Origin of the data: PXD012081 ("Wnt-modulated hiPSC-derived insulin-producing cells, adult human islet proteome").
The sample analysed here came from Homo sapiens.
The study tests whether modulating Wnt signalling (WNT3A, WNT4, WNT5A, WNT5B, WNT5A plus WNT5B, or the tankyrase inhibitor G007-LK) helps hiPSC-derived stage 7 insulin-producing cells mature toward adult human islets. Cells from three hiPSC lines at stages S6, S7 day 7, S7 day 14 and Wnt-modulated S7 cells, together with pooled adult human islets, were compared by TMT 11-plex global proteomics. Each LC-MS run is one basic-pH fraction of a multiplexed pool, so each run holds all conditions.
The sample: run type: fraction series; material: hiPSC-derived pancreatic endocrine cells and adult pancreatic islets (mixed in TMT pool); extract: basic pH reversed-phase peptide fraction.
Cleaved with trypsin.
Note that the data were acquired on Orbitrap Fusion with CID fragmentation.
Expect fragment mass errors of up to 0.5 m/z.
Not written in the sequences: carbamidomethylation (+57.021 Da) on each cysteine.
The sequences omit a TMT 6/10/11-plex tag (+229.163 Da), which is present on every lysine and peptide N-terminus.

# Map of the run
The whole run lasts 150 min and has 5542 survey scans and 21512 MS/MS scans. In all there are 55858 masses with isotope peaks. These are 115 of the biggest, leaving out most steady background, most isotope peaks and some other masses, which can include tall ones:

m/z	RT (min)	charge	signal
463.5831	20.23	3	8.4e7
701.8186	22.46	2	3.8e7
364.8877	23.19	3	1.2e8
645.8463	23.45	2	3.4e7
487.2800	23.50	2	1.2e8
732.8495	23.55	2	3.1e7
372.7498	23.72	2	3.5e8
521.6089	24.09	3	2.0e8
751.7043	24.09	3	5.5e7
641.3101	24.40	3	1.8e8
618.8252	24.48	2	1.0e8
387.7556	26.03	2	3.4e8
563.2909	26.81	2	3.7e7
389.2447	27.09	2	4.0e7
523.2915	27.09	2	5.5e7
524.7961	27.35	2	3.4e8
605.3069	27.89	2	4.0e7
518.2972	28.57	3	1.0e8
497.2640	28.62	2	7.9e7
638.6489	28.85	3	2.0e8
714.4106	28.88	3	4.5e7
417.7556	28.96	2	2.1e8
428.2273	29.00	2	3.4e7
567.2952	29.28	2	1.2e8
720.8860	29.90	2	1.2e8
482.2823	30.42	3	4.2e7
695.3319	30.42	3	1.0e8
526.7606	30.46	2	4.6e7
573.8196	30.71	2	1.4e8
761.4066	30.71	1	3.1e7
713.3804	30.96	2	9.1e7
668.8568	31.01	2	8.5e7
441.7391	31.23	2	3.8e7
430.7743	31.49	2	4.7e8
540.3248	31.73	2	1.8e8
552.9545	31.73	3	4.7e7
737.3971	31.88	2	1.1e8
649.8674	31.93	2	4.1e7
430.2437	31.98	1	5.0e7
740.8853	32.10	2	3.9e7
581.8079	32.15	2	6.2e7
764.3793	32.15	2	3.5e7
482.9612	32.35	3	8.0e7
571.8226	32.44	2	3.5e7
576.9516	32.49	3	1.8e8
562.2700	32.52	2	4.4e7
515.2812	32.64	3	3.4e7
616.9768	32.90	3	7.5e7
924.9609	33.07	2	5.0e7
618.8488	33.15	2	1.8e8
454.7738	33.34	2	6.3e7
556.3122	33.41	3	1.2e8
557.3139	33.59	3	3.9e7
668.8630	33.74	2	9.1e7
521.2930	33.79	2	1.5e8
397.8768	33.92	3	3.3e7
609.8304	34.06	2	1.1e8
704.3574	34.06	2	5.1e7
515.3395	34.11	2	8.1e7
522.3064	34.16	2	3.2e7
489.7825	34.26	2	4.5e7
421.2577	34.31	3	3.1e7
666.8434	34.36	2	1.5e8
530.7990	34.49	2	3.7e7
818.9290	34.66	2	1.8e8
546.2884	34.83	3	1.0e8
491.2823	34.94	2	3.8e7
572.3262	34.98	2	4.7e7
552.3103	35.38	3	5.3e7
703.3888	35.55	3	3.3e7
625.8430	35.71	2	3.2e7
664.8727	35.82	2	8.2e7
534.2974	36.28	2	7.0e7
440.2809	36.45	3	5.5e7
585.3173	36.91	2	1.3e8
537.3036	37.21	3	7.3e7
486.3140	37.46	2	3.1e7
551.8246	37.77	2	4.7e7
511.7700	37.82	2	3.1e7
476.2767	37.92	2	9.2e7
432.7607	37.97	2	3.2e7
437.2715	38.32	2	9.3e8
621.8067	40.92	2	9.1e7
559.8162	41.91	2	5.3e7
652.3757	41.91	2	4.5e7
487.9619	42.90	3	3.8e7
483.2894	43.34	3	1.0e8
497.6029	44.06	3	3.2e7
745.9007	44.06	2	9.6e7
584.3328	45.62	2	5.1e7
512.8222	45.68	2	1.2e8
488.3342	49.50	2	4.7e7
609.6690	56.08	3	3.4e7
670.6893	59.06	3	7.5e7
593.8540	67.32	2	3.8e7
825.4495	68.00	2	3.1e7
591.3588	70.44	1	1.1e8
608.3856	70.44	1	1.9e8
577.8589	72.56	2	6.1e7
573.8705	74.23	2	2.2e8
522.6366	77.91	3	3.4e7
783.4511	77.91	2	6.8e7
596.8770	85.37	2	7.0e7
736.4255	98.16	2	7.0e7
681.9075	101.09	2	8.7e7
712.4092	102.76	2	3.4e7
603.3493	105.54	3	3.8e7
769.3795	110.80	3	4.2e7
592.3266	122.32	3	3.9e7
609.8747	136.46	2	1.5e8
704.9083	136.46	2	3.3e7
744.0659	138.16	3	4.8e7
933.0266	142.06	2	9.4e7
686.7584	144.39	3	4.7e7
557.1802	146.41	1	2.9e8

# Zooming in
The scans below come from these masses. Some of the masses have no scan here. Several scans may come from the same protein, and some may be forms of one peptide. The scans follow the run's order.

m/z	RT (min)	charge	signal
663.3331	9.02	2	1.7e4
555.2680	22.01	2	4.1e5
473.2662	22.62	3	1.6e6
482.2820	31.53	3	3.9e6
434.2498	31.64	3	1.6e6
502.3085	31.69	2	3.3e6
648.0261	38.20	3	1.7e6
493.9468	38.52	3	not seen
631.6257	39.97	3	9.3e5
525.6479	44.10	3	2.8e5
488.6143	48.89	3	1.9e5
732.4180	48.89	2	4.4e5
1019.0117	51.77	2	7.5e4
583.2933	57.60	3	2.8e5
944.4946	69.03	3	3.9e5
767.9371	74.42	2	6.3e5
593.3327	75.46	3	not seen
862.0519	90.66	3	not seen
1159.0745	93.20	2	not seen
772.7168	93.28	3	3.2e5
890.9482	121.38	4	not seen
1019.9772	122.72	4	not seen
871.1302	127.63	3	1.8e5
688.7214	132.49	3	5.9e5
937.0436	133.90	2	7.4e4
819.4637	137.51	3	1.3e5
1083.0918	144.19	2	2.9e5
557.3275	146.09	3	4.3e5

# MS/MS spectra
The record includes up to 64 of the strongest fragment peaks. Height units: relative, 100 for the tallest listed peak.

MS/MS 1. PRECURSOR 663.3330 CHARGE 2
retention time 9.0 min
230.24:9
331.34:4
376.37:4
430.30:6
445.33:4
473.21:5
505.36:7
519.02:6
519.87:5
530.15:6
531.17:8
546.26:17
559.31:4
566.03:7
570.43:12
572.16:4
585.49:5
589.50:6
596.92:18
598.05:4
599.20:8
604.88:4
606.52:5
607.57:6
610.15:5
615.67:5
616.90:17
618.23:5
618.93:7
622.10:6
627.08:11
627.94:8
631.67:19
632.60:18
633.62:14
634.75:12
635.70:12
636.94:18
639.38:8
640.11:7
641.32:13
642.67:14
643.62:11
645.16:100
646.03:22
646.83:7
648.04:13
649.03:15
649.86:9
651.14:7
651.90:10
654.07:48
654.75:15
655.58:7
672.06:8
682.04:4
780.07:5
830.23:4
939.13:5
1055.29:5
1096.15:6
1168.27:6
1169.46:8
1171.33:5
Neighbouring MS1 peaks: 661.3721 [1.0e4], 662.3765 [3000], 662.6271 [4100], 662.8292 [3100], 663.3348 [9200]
Possible sequences: not identified

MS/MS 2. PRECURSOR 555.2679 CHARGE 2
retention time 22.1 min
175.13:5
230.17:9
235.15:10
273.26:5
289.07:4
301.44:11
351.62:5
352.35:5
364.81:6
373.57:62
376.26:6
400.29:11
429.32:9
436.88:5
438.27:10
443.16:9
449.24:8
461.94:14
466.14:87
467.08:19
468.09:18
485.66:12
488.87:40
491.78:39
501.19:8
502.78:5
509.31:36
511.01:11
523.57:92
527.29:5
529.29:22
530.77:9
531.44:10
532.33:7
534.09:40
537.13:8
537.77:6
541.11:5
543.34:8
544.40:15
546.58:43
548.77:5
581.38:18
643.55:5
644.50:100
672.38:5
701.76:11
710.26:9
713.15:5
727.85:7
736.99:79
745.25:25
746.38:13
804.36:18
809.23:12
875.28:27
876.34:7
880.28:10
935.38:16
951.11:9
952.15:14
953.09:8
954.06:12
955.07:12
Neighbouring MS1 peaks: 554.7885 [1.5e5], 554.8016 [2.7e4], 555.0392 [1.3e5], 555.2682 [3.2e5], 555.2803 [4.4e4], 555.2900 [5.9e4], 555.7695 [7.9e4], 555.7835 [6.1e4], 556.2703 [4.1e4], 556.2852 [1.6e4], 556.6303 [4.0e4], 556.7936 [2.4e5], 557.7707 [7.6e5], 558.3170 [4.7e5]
Possible sequences:
#1 AVEDCMR, probability 99%
Fragment assignments: 175.13 = y1, 273.26 = a1, 289.07 = y2-NH3, 400.29 = b2, 466.14 = y3, 467.08 = y3 M+1, 501.19 = a3, 529.29 = b3, 546.58 = precursor-H2O++, 644.50 = b4, 710.26 = y5, 804.36 = b5, 809.23 = y6, 935.38 = b6

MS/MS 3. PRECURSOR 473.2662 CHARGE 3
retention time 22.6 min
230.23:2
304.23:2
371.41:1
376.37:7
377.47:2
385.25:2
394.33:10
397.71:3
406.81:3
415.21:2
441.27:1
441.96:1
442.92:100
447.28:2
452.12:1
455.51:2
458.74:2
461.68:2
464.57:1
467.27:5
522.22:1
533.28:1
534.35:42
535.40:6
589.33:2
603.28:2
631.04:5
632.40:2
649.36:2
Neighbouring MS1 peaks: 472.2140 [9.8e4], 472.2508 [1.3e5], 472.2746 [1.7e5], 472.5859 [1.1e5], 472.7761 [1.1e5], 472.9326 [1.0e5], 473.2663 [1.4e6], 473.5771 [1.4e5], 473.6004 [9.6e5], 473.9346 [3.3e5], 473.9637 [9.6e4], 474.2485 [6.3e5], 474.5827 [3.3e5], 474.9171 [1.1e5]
Possible sequences:
#1 RGYYN[+0.9840]GTK, probability 85%
#2 none of these, probability 15%
Fragment assignments: 376.37 = y1, 377.47 = y1 M+1, 397.71 = y5-H2O++, 406.81 = y5++, 442.92 = b5++, 467.27 = precursor-H2O+++, 534.35 = y3, 535.40 = y3 M+1, 632.40 = y4-NH3

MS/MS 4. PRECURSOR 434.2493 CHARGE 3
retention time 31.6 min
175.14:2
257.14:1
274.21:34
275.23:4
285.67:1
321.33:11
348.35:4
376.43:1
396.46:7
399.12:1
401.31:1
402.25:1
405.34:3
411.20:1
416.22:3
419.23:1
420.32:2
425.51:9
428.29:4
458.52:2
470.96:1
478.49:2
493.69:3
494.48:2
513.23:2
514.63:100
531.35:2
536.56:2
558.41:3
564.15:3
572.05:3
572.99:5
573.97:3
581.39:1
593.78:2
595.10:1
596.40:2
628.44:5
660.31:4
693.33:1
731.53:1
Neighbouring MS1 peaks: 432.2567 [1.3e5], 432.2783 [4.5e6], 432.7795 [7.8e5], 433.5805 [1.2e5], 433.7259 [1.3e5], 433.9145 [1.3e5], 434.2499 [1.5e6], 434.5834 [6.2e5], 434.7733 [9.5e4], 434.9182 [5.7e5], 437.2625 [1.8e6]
Possible sequences:
#1 RLVPGCDVR, probability 95%
Fragment assignments: 175.14 = y1, 274.21 = y2, 348.35 = b4++, 458.52 = y8++, 514.63 = b7++, 564.15 = b8++

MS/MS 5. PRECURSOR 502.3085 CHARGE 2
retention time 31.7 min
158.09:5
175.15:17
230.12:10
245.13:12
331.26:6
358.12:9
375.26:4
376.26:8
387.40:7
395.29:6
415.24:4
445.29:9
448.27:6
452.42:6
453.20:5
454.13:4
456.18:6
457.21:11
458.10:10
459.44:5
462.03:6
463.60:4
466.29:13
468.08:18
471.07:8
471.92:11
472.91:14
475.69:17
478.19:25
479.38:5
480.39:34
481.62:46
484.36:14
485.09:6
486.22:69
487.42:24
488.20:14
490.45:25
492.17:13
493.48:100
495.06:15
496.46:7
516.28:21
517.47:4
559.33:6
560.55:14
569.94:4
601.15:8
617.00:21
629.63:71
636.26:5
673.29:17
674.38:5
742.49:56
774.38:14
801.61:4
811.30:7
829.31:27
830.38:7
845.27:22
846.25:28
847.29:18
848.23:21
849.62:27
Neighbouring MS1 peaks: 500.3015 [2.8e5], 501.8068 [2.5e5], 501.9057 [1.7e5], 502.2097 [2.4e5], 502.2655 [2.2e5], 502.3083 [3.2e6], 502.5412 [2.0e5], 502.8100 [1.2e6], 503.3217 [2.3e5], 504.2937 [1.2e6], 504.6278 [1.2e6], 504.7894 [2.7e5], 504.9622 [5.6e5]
Possible sequences:
#1 TNAILSR, probability 98%
Fragment assignments: 158.09 = y1-NH3, 175.15 = y1, 245.13 = y2-NH3 or y4++, 331.26 = b1, 358.12 = y3-NH3, 375.26 = y3, 445.29 = b2, 493.48 = precursor-H2O++, 516.28 = b3, 517.47 = b3 M+1, 559.33 = y5, 629.63 = b4, 673.29 = y6, 674.38 = y6 M+1, 742.49 = b5, 829.31 = b6, 830.38 = b6 M+1

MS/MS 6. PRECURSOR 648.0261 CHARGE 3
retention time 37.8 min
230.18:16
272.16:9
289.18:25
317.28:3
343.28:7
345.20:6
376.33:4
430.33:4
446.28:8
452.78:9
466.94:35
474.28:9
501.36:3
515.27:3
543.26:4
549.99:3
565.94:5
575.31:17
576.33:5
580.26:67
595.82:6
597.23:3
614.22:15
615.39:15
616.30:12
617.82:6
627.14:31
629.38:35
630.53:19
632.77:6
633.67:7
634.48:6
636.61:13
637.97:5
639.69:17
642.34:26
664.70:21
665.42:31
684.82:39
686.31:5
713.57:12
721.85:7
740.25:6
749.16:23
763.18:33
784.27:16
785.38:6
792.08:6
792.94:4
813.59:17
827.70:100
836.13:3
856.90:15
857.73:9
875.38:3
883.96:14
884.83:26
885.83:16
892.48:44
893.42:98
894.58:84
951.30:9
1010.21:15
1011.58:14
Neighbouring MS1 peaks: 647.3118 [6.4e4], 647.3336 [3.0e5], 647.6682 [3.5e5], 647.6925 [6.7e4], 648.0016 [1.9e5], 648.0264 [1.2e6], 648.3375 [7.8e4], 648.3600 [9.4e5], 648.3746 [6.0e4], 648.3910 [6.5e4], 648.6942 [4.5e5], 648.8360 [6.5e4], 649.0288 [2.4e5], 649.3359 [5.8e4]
Possible sequences:
#1 SEEKPEVAPVENR, probability 99%
Fragment assignments: 289.18 = y2 or a1, 317.28 = b1, 343.28 = y6++, 446.28 = b2, 466.94 = b4++, 515.27 = b5++, 575.31 = b3, 576.33 = b3 M+1, 580.26 = b6++, 597.23 = y5-NH3, 614.22 = y5, 629.38 = b7++, 664.70 = b8++, 684.82 = y10++, 713.57 = b9++, 749.16 = y11++, 763.18 = b10++, 784.27 = y7, 785.38 = y7 M+1, 813.59 = y12++, 827.70 = b11++, 884.83 = b12++, 1011.58 = b5-H2O

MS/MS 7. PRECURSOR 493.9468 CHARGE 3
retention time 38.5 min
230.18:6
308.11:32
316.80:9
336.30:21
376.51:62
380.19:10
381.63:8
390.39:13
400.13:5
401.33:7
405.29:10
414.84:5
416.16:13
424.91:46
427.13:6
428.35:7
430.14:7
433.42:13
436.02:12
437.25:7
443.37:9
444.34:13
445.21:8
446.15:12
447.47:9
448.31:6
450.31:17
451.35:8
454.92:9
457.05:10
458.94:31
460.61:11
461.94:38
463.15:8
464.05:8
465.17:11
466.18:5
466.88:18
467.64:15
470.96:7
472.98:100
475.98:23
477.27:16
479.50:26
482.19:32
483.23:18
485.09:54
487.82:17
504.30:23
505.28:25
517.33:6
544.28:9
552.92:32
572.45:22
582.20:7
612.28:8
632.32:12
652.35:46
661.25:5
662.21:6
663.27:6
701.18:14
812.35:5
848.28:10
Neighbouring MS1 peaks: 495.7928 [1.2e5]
Possible sequences:
#1 TIQEM[+15.9949]QQK, probability 75%
#2 none of these, probability 25%
Fragment assignments: 316.80 = y3++, 376.51 = y1, 390.39 = y4++, 424.91 = b5++, 444.34 = b2, 454.92 = y5++, 504.30 = y2, 552.92 = b7++, 572.45 = b3, 632.32 = y3, 848.28 = b5

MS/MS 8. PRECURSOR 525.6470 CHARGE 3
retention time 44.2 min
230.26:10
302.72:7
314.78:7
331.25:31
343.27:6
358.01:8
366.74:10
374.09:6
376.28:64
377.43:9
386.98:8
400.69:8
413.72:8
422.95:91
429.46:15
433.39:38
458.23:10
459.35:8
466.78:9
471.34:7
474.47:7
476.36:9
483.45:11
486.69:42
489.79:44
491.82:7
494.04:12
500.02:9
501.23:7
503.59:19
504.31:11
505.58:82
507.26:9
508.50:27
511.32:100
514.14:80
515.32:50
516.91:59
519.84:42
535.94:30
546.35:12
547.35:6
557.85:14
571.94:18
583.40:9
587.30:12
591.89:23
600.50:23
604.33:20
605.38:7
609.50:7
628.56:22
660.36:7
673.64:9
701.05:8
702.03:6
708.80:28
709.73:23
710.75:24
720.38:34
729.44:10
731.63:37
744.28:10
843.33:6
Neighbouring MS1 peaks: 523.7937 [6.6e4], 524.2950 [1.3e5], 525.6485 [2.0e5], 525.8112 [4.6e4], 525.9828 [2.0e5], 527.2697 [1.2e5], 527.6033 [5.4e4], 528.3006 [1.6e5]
Possible sequences:
#1 LRETDANLGK, probability 99%
Fragment assignments: 314.78 = b3++, 343.27 = b1, 376.28 = y1, 377.43 = y1 M+1, 422.95 = b5++, 433.39 = y2, 458.23 = b6++, 471.34 = a2, 474.47 = y7++, 519.84 = precursor-H2O+++, 546.35 = y3, 571.94 = b8++, 600.50 = b9++ or a3, 628.56 = b3, 660.36 = y4, 729.44 = b4, 731.63 = y5

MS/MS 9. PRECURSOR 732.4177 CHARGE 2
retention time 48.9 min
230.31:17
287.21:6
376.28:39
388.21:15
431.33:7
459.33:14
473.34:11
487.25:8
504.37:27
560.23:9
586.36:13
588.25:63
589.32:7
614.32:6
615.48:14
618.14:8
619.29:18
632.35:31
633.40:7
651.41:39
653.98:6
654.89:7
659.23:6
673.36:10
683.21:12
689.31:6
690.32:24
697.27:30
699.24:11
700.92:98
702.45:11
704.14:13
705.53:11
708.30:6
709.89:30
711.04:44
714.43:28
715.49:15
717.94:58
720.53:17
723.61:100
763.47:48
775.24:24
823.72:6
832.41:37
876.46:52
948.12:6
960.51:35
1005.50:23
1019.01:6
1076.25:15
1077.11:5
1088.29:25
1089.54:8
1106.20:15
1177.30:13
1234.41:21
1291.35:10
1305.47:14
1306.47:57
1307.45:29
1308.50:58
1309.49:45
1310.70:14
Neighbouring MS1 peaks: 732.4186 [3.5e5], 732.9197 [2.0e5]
Possible sequences:
#1 GTAELMQQK, probability 99%
Fragment assignments: 287.21 = b1, 376.28 = y1, 388.21 = b2, 431.33 = a3, 459.33 = b3, 487.25 = y2-NH3, 504.37 = y2, 588.25 = b4, 614.32 = y3-H2O, 632.35 = y3, 633.40 = y3 M+1, 673.36 = a5, 723.61 = precursor-H2O++, 763.47 = y4, 832.41 = b6, 876.46 = y5, 960.51 = b7, 1005.50 = y6

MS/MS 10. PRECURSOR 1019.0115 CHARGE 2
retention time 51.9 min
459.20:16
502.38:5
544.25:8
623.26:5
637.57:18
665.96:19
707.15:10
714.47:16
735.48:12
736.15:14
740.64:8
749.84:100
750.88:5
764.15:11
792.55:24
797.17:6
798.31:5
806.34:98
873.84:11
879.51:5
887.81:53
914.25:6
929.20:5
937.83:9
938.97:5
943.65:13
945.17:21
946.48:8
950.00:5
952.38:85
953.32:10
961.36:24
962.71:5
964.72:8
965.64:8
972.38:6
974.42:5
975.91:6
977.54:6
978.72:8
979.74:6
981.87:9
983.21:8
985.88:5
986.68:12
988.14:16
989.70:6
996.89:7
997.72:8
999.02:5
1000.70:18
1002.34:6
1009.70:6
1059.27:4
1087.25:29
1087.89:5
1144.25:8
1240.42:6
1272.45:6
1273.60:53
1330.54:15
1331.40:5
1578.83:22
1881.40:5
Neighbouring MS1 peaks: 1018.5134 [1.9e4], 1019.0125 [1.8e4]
Possible sequences:
#1 NDKEAAGEGPALYED, probability 99%
Fragment assignments: 459.20 = b2, 665.96 = b9++, 707.15 = y6, 714.47 = b10++, 749.84 = b11++, 764.15 = y7, 806.34 = b12++, 887.81 = b13++, 945.17 = b4, 952.38 = b14++, 1087.25 = b6, 1273.60 = b8, 1330.54 = b9, 1331.40 = b9 M+1, 1578.83 = y13

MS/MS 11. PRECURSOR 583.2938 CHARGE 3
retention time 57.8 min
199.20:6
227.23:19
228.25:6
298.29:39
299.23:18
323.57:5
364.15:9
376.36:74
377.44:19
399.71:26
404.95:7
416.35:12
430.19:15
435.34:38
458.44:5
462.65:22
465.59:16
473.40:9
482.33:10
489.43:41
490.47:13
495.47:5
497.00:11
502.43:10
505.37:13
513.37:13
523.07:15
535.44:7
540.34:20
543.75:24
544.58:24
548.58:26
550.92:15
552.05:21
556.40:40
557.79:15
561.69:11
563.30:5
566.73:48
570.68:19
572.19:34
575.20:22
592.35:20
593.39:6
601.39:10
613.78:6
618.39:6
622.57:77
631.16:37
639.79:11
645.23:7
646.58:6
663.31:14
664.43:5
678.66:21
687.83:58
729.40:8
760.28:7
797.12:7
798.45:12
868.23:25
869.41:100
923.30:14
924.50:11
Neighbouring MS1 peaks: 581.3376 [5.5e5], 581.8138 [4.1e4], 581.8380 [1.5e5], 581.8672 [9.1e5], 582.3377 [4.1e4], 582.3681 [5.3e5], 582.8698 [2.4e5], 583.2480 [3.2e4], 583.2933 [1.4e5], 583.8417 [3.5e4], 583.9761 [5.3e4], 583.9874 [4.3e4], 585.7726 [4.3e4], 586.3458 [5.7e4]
Possible sequences: unidentified

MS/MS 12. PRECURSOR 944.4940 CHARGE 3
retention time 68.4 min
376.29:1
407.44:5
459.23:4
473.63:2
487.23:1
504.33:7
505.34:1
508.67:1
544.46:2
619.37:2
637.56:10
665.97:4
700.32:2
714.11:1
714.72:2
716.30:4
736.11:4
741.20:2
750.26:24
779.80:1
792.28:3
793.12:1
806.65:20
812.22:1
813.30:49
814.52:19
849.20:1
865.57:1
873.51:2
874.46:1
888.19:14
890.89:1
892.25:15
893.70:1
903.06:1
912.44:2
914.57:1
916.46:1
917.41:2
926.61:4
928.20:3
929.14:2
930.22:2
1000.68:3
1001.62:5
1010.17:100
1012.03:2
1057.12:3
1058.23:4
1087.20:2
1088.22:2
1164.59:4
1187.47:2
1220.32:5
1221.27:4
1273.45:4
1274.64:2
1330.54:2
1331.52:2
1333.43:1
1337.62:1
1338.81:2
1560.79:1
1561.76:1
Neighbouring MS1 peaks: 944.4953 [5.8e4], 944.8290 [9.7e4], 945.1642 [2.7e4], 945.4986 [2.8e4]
Compared with scan 10, this peptide measures about 794.45 Da heavier. Shared peaks include that scan's b2, b8, b9, b9++, b11++, b12++ and b13++.
Possible sequences:
#1 NDKEAAGEGPALYEDPPDQK, probability 99%
Fragment assignments: 459.23 = b2, 504.33 = y2, 505.34 = y2 M+1, 637.56 = b8++, 665.97 = b9++, 716.30 = y4, 750.26 = b11++, 806.65 = b12++, 813.30 = y5, 888.19 = b13++, 1010.17 = b15++, 1058.23 = b16++, 1164.59 = b18++, 1220.32 = y8, 1221.27 = y8 M+1, 1273.45 = b8, 1274.64 = b8 M+1, 1330.54 = b9, 1331.52 = b9 M+1

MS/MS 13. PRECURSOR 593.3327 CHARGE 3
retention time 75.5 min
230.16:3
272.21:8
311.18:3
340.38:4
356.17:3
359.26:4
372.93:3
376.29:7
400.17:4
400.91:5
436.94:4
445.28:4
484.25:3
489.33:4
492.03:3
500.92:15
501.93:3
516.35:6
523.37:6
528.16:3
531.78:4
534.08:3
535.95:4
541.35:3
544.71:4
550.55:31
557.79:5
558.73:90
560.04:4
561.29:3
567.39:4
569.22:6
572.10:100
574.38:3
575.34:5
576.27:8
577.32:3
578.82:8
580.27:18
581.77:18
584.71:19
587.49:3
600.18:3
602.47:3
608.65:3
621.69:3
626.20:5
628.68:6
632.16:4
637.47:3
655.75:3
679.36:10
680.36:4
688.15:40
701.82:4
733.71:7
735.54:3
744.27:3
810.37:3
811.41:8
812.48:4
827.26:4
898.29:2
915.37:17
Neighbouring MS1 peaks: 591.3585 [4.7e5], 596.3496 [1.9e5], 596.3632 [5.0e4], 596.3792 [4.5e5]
Possible sequences:
#1 AGSEGLQQVVGM[+15.9949]K, probability 90%
Fragment assignments: 376.29 = y1, 445.28 = b3, 500.92 = b8++, 523.37 = y2, 550.55 = b9++, 580.27 = y3, 679.36 = y4, 680.36 = y4 M+1, 744.27 = b6

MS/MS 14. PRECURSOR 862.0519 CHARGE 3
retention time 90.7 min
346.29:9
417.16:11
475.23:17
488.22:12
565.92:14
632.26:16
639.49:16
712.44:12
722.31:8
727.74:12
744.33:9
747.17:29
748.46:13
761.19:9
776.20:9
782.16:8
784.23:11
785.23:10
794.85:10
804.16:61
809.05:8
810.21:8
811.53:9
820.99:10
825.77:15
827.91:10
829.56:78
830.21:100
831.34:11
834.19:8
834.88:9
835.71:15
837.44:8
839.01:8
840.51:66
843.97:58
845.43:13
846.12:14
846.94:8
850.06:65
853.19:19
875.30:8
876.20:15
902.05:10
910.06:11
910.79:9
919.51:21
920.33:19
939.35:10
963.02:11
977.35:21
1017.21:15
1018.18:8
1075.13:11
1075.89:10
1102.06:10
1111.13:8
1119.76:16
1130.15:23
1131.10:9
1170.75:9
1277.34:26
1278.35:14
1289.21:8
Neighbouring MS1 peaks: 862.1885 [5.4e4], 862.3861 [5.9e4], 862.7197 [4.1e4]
Possible sequences:
#1 NMPGDSADLFGDGTTEDGSAANGR, probability 99%
Fragment assignments: 417.16 = y4, 475.23 = b2, 488.22 = y5, 632.26 = y7, 727.74 = y15++, 744.33 = b5, 747.17 = y8, 784.23 = y16++, 804.16 = b14++, 876.20 = y9, 919.51 = b16++, 977.35 = y10, 1017.21 = b8, 1018.18 = b8 M+1, 1111.13 = b21-H2O++, 1119.76 = b21++, 1277.34 = b10, 1278.35 = b10 M+1

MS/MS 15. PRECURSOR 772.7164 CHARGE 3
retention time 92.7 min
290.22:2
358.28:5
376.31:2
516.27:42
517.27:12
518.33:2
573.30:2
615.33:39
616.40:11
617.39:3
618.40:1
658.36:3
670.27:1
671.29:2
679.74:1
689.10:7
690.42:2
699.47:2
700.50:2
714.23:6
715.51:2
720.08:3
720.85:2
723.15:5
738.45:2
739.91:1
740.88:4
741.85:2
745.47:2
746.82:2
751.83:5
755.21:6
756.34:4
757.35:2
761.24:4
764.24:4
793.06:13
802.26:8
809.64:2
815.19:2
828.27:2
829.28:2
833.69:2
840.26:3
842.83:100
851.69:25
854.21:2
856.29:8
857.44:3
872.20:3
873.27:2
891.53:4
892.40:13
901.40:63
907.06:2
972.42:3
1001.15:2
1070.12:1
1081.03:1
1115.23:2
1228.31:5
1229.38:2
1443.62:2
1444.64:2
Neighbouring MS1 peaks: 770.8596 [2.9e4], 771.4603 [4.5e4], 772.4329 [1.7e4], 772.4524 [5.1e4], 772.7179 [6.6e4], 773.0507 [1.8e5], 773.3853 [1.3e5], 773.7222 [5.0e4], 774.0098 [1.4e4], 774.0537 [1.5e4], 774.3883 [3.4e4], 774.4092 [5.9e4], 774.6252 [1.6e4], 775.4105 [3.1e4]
Possible sequences:
#1 QPSGAGLCDISEGTVVPEDR, probability 99%
Fragment assignments: 358.28 = b1, 516.27 = y4, 517.27 = y4 M+1, 615.33 = y5, 616.40 = y5 M+1, 658.36 = b11++, 699.47 = a6, 723.15 = b12++, 793.06 = b14-H2O++, 842.83 = b15-H2O++, 851.69 = b15++, 892.40 = b16-H2O++ or b16-NH3++, 901.40 = b16++, 1444.64 = b12

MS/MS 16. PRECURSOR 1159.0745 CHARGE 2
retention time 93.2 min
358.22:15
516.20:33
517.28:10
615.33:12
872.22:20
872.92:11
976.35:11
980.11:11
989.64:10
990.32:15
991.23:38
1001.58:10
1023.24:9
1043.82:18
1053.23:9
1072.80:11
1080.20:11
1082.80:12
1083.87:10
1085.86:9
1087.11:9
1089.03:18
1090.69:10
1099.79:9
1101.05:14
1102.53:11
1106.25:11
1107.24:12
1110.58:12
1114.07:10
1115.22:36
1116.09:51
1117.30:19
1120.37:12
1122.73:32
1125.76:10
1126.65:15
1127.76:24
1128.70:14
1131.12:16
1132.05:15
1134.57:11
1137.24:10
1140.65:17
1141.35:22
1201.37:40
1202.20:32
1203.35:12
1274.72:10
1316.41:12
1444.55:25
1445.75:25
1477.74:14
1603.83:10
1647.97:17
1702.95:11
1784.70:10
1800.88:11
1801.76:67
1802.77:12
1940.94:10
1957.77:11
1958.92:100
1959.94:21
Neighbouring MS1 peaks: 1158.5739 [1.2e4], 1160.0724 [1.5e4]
Possible sequences:
#1 QPSGAGLCDISEGTVVPEDR with an M+1 precursor, probability 80%
#2 none of these, probability 20%
Fragment assignments: 358.22 = b1, 516.20 = y4, 517.28 = y4 M+1, 615.33 = y5, 872.22 = y8, 980.11 = y19++, 1001.58 = y9, 1115.22 = b9, 1201.37 = y11, 1202.20 = y11 M+1, 1316.41 = y12, 1444.55 = b12, 1445.75 = b12 M+1, 1800.88 = b16, 1958.92 = y19, 1959.94 = y19 M+1

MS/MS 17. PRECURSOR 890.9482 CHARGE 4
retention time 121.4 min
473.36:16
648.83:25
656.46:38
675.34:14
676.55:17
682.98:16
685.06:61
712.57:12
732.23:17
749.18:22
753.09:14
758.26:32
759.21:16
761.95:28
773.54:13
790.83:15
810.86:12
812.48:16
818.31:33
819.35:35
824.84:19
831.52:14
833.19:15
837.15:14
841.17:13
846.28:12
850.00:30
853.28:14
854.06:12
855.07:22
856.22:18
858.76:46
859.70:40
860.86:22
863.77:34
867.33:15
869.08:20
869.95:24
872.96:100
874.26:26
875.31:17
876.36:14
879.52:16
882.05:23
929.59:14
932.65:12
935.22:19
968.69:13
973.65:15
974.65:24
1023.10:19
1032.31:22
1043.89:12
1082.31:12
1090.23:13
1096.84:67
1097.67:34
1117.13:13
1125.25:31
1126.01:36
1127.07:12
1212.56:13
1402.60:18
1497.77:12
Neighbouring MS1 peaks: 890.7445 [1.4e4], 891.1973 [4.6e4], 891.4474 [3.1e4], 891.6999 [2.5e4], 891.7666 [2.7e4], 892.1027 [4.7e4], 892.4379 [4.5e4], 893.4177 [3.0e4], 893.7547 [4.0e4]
Possible sequences: unassigned

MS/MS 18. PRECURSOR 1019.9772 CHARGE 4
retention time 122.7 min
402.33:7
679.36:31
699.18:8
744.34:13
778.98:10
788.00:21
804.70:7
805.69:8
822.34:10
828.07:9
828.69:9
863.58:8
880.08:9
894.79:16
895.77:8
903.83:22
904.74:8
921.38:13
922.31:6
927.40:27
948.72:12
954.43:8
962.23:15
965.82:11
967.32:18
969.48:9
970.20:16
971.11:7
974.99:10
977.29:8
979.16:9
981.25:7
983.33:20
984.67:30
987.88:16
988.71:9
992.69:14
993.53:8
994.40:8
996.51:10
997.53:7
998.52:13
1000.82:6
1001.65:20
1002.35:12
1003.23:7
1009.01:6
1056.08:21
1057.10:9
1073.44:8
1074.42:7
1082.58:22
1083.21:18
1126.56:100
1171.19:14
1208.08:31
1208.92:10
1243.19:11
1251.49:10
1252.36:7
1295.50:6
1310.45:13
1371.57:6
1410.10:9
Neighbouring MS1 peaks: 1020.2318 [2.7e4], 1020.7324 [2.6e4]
Possible sequences:
#1 ATPAEEVEDSNDSSYSEPPDVQQQLNHYQSAALAR with an M+1 precursor, probability 55%
#2 ATPAEEVEDSN[+0.9840]DSSYSEPPDVQQQLNHYQSAALAR, probability 30%
Fragment assignments (top candidate): 679.36 = y18+++, 699.18 = b5, 805.69 = y21+++, 828.07 = b6, 921.38 = y16++, 927.40 = b7, 970.20 = y17++, 1056.08 = b8, 1057.10 = b8 M+1, 1083.21 = y19++ or y29+++, 1126.56 = y20++ or y30+++, 1171.19 = b9, 1208.08 = y21++, 1243.19 = y11, 1251.49 = y22++, 1371.57 = y12

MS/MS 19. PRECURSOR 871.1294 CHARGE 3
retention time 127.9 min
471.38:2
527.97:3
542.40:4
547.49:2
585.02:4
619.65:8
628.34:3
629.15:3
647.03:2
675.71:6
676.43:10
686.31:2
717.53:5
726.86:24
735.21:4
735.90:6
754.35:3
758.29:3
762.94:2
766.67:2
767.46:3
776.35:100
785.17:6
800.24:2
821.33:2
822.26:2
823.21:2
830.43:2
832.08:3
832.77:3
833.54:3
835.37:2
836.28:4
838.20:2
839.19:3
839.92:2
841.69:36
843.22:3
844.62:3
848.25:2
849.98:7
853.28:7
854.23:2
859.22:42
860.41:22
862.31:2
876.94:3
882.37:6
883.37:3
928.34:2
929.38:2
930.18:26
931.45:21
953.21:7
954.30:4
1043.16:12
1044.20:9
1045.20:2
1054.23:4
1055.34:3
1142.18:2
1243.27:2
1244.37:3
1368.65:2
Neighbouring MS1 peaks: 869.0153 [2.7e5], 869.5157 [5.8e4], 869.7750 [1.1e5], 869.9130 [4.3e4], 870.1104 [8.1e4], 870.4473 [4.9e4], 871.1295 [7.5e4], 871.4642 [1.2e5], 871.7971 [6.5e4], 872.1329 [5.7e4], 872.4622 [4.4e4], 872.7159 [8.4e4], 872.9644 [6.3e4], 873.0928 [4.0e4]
Possible sequences:
#1 QIASGPVATGGSITVLAPDSCQPR, probability 99%
Fragment assignments: 628.34 = b12++, 647.03 = y5, 686.31 = b5, 726.86 = b14-NH3++ or b14-H2O++, 735.21 = b14++, 776.35 = b15-H2O++ or b15-NH3++, 841.69 = b16++, 859.22 = y7, 860.41 = y7 M+1, 876.94 = b17++, 882.37 = b7, 883.37 = b7 M+1, 930.18 = y8, 1043.16 = y9, 1044.20 = y9 M+1, 1243.27 = y11, 1368.65 = b13

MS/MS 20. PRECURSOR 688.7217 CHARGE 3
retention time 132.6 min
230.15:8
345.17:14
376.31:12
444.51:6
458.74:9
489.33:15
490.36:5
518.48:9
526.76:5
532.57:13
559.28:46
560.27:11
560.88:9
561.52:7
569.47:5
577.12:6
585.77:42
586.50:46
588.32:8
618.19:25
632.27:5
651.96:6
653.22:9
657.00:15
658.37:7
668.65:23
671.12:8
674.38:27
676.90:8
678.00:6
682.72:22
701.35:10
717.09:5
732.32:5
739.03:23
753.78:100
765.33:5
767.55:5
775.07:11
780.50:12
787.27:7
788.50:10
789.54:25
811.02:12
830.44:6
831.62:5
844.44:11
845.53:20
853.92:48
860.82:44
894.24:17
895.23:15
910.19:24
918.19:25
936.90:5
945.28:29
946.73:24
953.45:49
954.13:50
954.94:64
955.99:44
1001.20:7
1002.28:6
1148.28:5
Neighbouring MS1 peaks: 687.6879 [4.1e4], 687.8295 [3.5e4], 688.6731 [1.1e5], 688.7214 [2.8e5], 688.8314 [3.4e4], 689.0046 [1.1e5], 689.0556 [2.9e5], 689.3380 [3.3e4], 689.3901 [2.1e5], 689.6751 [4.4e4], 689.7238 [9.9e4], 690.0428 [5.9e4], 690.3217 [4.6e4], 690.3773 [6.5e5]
Possible sequences:
#1 DVDKFGNEITQLAR, probability 99%
Fragment assignments: 345.17 = b1, 444.51 = b2, 458.74 = b4++, 532.57 = b5++, 559.28 = b3, 560.27 = b3 M+1, 560.88 = b6++, 588.32 = y5, 618.19 = b7++, 701.35 = y6, 739.03 = b9++, 753.78 = y11++, 780.50 = b10-H2O++, 789.54 = b10++, 811.02 = y12++, 830.44 = y7, 844.44 = b11-H2O++, 853.92 = b11++, 860.82 = y13++, 910.19 = b12++

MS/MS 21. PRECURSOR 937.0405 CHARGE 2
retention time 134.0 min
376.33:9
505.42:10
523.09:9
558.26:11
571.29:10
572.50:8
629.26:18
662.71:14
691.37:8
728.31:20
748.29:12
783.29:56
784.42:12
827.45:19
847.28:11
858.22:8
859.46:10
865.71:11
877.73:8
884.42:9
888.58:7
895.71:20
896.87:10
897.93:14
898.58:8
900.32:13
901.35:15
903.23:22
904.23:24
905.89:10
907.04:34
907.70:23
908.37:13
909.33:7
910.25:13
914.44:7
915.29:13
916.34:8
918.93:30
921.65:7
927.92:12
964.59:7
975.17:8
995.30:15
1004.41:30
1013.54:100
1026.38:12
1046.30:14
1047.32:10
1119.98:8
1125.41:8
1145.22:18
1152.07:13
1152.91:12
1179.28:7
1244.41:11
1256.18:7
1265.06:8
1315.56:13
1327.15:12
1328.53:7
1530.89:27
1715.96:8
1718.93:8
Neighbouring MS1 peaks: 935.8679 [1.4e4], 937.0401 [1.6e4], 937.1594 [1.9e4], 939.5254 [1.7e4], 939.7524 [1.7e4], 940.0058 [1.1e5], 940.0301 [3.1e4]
Possible sequences:
#1 ISQAVVAQVTGISQSR, probability 99%
Fragment assignments: 558.26 = b3, 629.26 = b4, 728.31 = b5, 748.29 = y7, 827.45 = b6, 847.28 = y8, 898.58 = b7, 927.92 = precursor-H2O++, 975.17 = y9, 1026.38 = b8, 1046.30 = y10, 1047.32 = y10 M+1, 1125.41 = b9, 1244.41 = y12, 1315.56 = y13, 1530.89 = y15

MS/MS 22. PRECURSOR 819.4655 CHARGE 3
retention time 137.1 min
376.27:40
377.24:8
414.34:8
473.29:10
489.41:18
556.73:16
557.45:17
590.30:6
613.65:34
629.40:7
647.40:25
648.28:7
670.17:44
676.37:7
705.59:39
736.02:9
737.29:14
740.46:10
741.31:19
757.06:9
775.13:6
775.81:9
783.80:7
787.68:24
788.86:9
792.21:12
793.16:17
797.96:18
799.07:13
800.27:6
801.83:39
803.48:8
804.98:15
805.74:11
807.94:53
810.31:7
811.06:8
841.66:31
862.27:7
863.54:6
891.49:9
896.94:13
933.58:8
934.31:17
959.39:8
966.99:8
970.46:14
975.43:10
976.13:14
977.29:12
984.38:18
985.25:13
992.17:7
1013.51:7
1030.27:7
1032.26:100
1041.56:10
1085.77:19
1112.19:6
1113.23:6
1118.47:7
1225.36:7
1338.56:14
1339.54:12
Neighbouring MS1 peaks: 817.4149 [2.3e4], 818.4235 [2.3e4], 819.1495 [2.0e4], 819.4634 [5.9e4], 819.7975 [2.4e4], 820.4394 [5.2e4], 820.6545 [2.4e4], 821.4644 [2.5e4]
Possible sequences:
#1 ALPDGESNVLIAANSQGTIK, probability 99%
Fragment assignments: 376.27 = y1, 377.24 = y1 M+1, 414.34 = b2, 489.41 = y2, 590.30 = y3, 613.65 = b10++, 629.40 = y4-H2O, 647.40 = y4, 648.28 = y4 M+1, 670.17 = b11++, 705.59 = b12++, 741.31 = b13++, 797.96 = b14++, 841.66 = b15++, 934.31 = b17++, 984.38 = b18++, 1013.51 = b8, 1032.26 = b19-H2O++, 1118.47 = y9, 1338.56 = b11, 1339.54 = b11 M+1

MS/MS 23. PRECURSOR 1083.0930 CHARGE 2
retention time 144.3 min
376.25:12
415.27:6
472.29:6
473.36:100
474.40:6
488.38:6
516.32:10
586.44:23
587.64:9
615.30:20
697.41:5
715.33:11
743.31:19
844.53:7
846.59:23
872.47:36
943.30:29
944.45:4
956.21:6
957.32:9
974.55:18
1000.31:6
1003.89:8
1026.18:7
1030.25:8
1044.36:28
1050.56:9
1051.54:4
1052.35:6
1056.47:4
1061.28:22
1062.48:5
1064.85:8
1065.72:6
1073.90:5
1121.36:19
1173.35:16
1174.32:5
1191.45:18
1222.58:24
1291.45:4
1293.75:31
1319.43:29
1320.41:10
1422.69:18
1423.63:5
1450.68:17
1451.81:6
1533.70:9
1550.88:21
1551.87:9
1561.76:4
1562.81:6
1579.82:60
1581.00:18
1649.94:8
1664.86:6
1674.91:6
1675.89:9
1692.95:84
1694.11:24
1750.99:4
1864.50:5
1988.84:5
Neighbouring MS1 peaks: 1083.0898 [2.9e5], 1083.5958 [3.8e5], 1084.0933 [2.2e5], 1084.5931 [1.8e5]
Possible sequences:
#1 ANTVQEATFQMELPK, probability 99%
Fragment assignments: 376.25 = y1, 415.27 = b2, 473.36 = y2, 474.40 = y2 M+1, 488.38 = a3, 516.32 = b3, 586.44 = y3, 615.30 = b4, 697.41 = y4-H2O, 715.33 = y4, 743.31 = b5, 844.53 = a6, 846.59 = y5, 872.47 = b6, 943.30 = b7, 944.45 = b7 M+1, 974.55 = y6, 1044.36 = b8, 1073.90 = precursor-H2O++, 1121.36 = y7, 1191.45 = b9, 1222.58 = y8, 1293.75 = y9, 1319.43 = b10, 1320.41 = b10 M+1, 1422.69 = y10, 1423.63 = y10 M+1, 1450.68 = b11, 1451.81 = b11 M+1, 1533.70 = y11-NH3, 1550.88 = y11, 1551.87 = y11 M+1, 1561.76 = b12-H2O, 1562.81 = b12-NH3, 1579.82 = b12, 1581.00 = b12 M+1, 1649.94 = y12, 1664.86 = a13, 1674.91 = b13-H2O, 1675.89 = b13-NH3, 1692.95 = b13, 1694.11 = b13 M+1, 1750.99 = y13

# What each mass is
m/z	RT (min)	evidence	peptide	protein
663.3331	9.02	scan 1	unlabelled	-
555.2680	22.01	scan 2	AVEDCMR	WAPL
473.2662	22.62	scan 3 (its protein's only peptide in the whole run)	RGYYN[+0.9840]GTK	PPIL1 (rests on one peptide)
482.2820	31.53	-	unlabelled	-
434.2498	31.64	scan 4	RLVPGCDVR	HK2
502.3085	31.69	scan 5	TNAILSR	GOLGA4
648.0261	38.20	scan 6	SEEKPEVAPVENR	ATCAY
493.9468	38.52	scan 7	TIQEM[+15.9949]QQK (uncertain)	ACTN4, if the peptide is right
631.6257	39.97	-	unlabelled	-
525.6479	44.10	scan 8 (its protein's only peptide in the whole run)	LRETDANLGK	VTI1A (rests on one peptide)
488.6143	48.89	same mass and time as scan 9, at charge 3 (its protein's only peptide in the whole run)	GTAELMQQK	BHMT (rests on one peptide)
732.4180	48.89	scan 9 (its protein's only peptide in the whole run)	GTAELMQQK	BHMT (rests on one peptide)
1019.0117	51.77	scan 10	NDKEAAGEGPALYED	APEX1
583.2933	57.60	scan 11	unlabelled	-
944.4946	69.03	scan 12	NDKEAAGEGPALYEDPPDQK	APEX1
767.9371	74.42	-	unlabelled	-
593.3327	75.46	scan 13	AGSEGLQQVVGM[+15.9949]K	IRGQ
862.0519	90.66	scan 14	NMPGDSADLFGDGTTEDGSAANGR	ATCAY
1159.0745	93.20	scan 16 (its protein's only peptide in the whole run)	QPSGAGLCDISEGTVVPEDR with an M+1 precursor (uncertain)	STXBP5, if the peptide is right (rests on one peptide)
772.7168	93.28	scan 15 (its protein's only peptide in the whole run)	QPSGAGLCDISEGTVVPEDR	STXBP5 (rests on one peptide)
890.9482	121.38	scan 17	unlabelled	-
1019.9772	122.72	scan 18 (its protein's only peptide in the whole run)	ATPAEEVEDSNDSSYSEPPDVQQQLNHYQSAALAR with an M+1 precursor (uncertain)	ZNF462 (rests on one peptide)
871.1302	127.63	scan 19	QIASGPVATGGSITVLAPDSCQPR	-
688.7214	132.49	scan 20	DVDKFGNEITQLAR	NPLOC4
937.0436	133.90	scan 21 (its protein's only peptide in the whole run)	ISQAVVAQVTGISQSR	HMBOX1 (rests on one peptide)
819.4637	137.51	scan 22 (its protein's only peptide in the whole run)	ALPDGESNVLIAANSQGTIK	COP1 (rests on one peptide)
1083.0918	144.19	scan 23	ANTVQEATFQMELPK	ITIH4
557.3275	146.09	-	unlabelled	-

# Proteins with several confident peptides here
- Scans 6 and 14: 2 peptides of Caytaxin (ATCAY, Q86WG3). These scans cover residues 129-152 and 346-358 of its 371 residues.
- Scans 10 and 12: 2 peptides of DNA repair nuclease/redox regulator APEX1 (APEX1, P27695). These scans cover residues 33-52 of its 318 residues.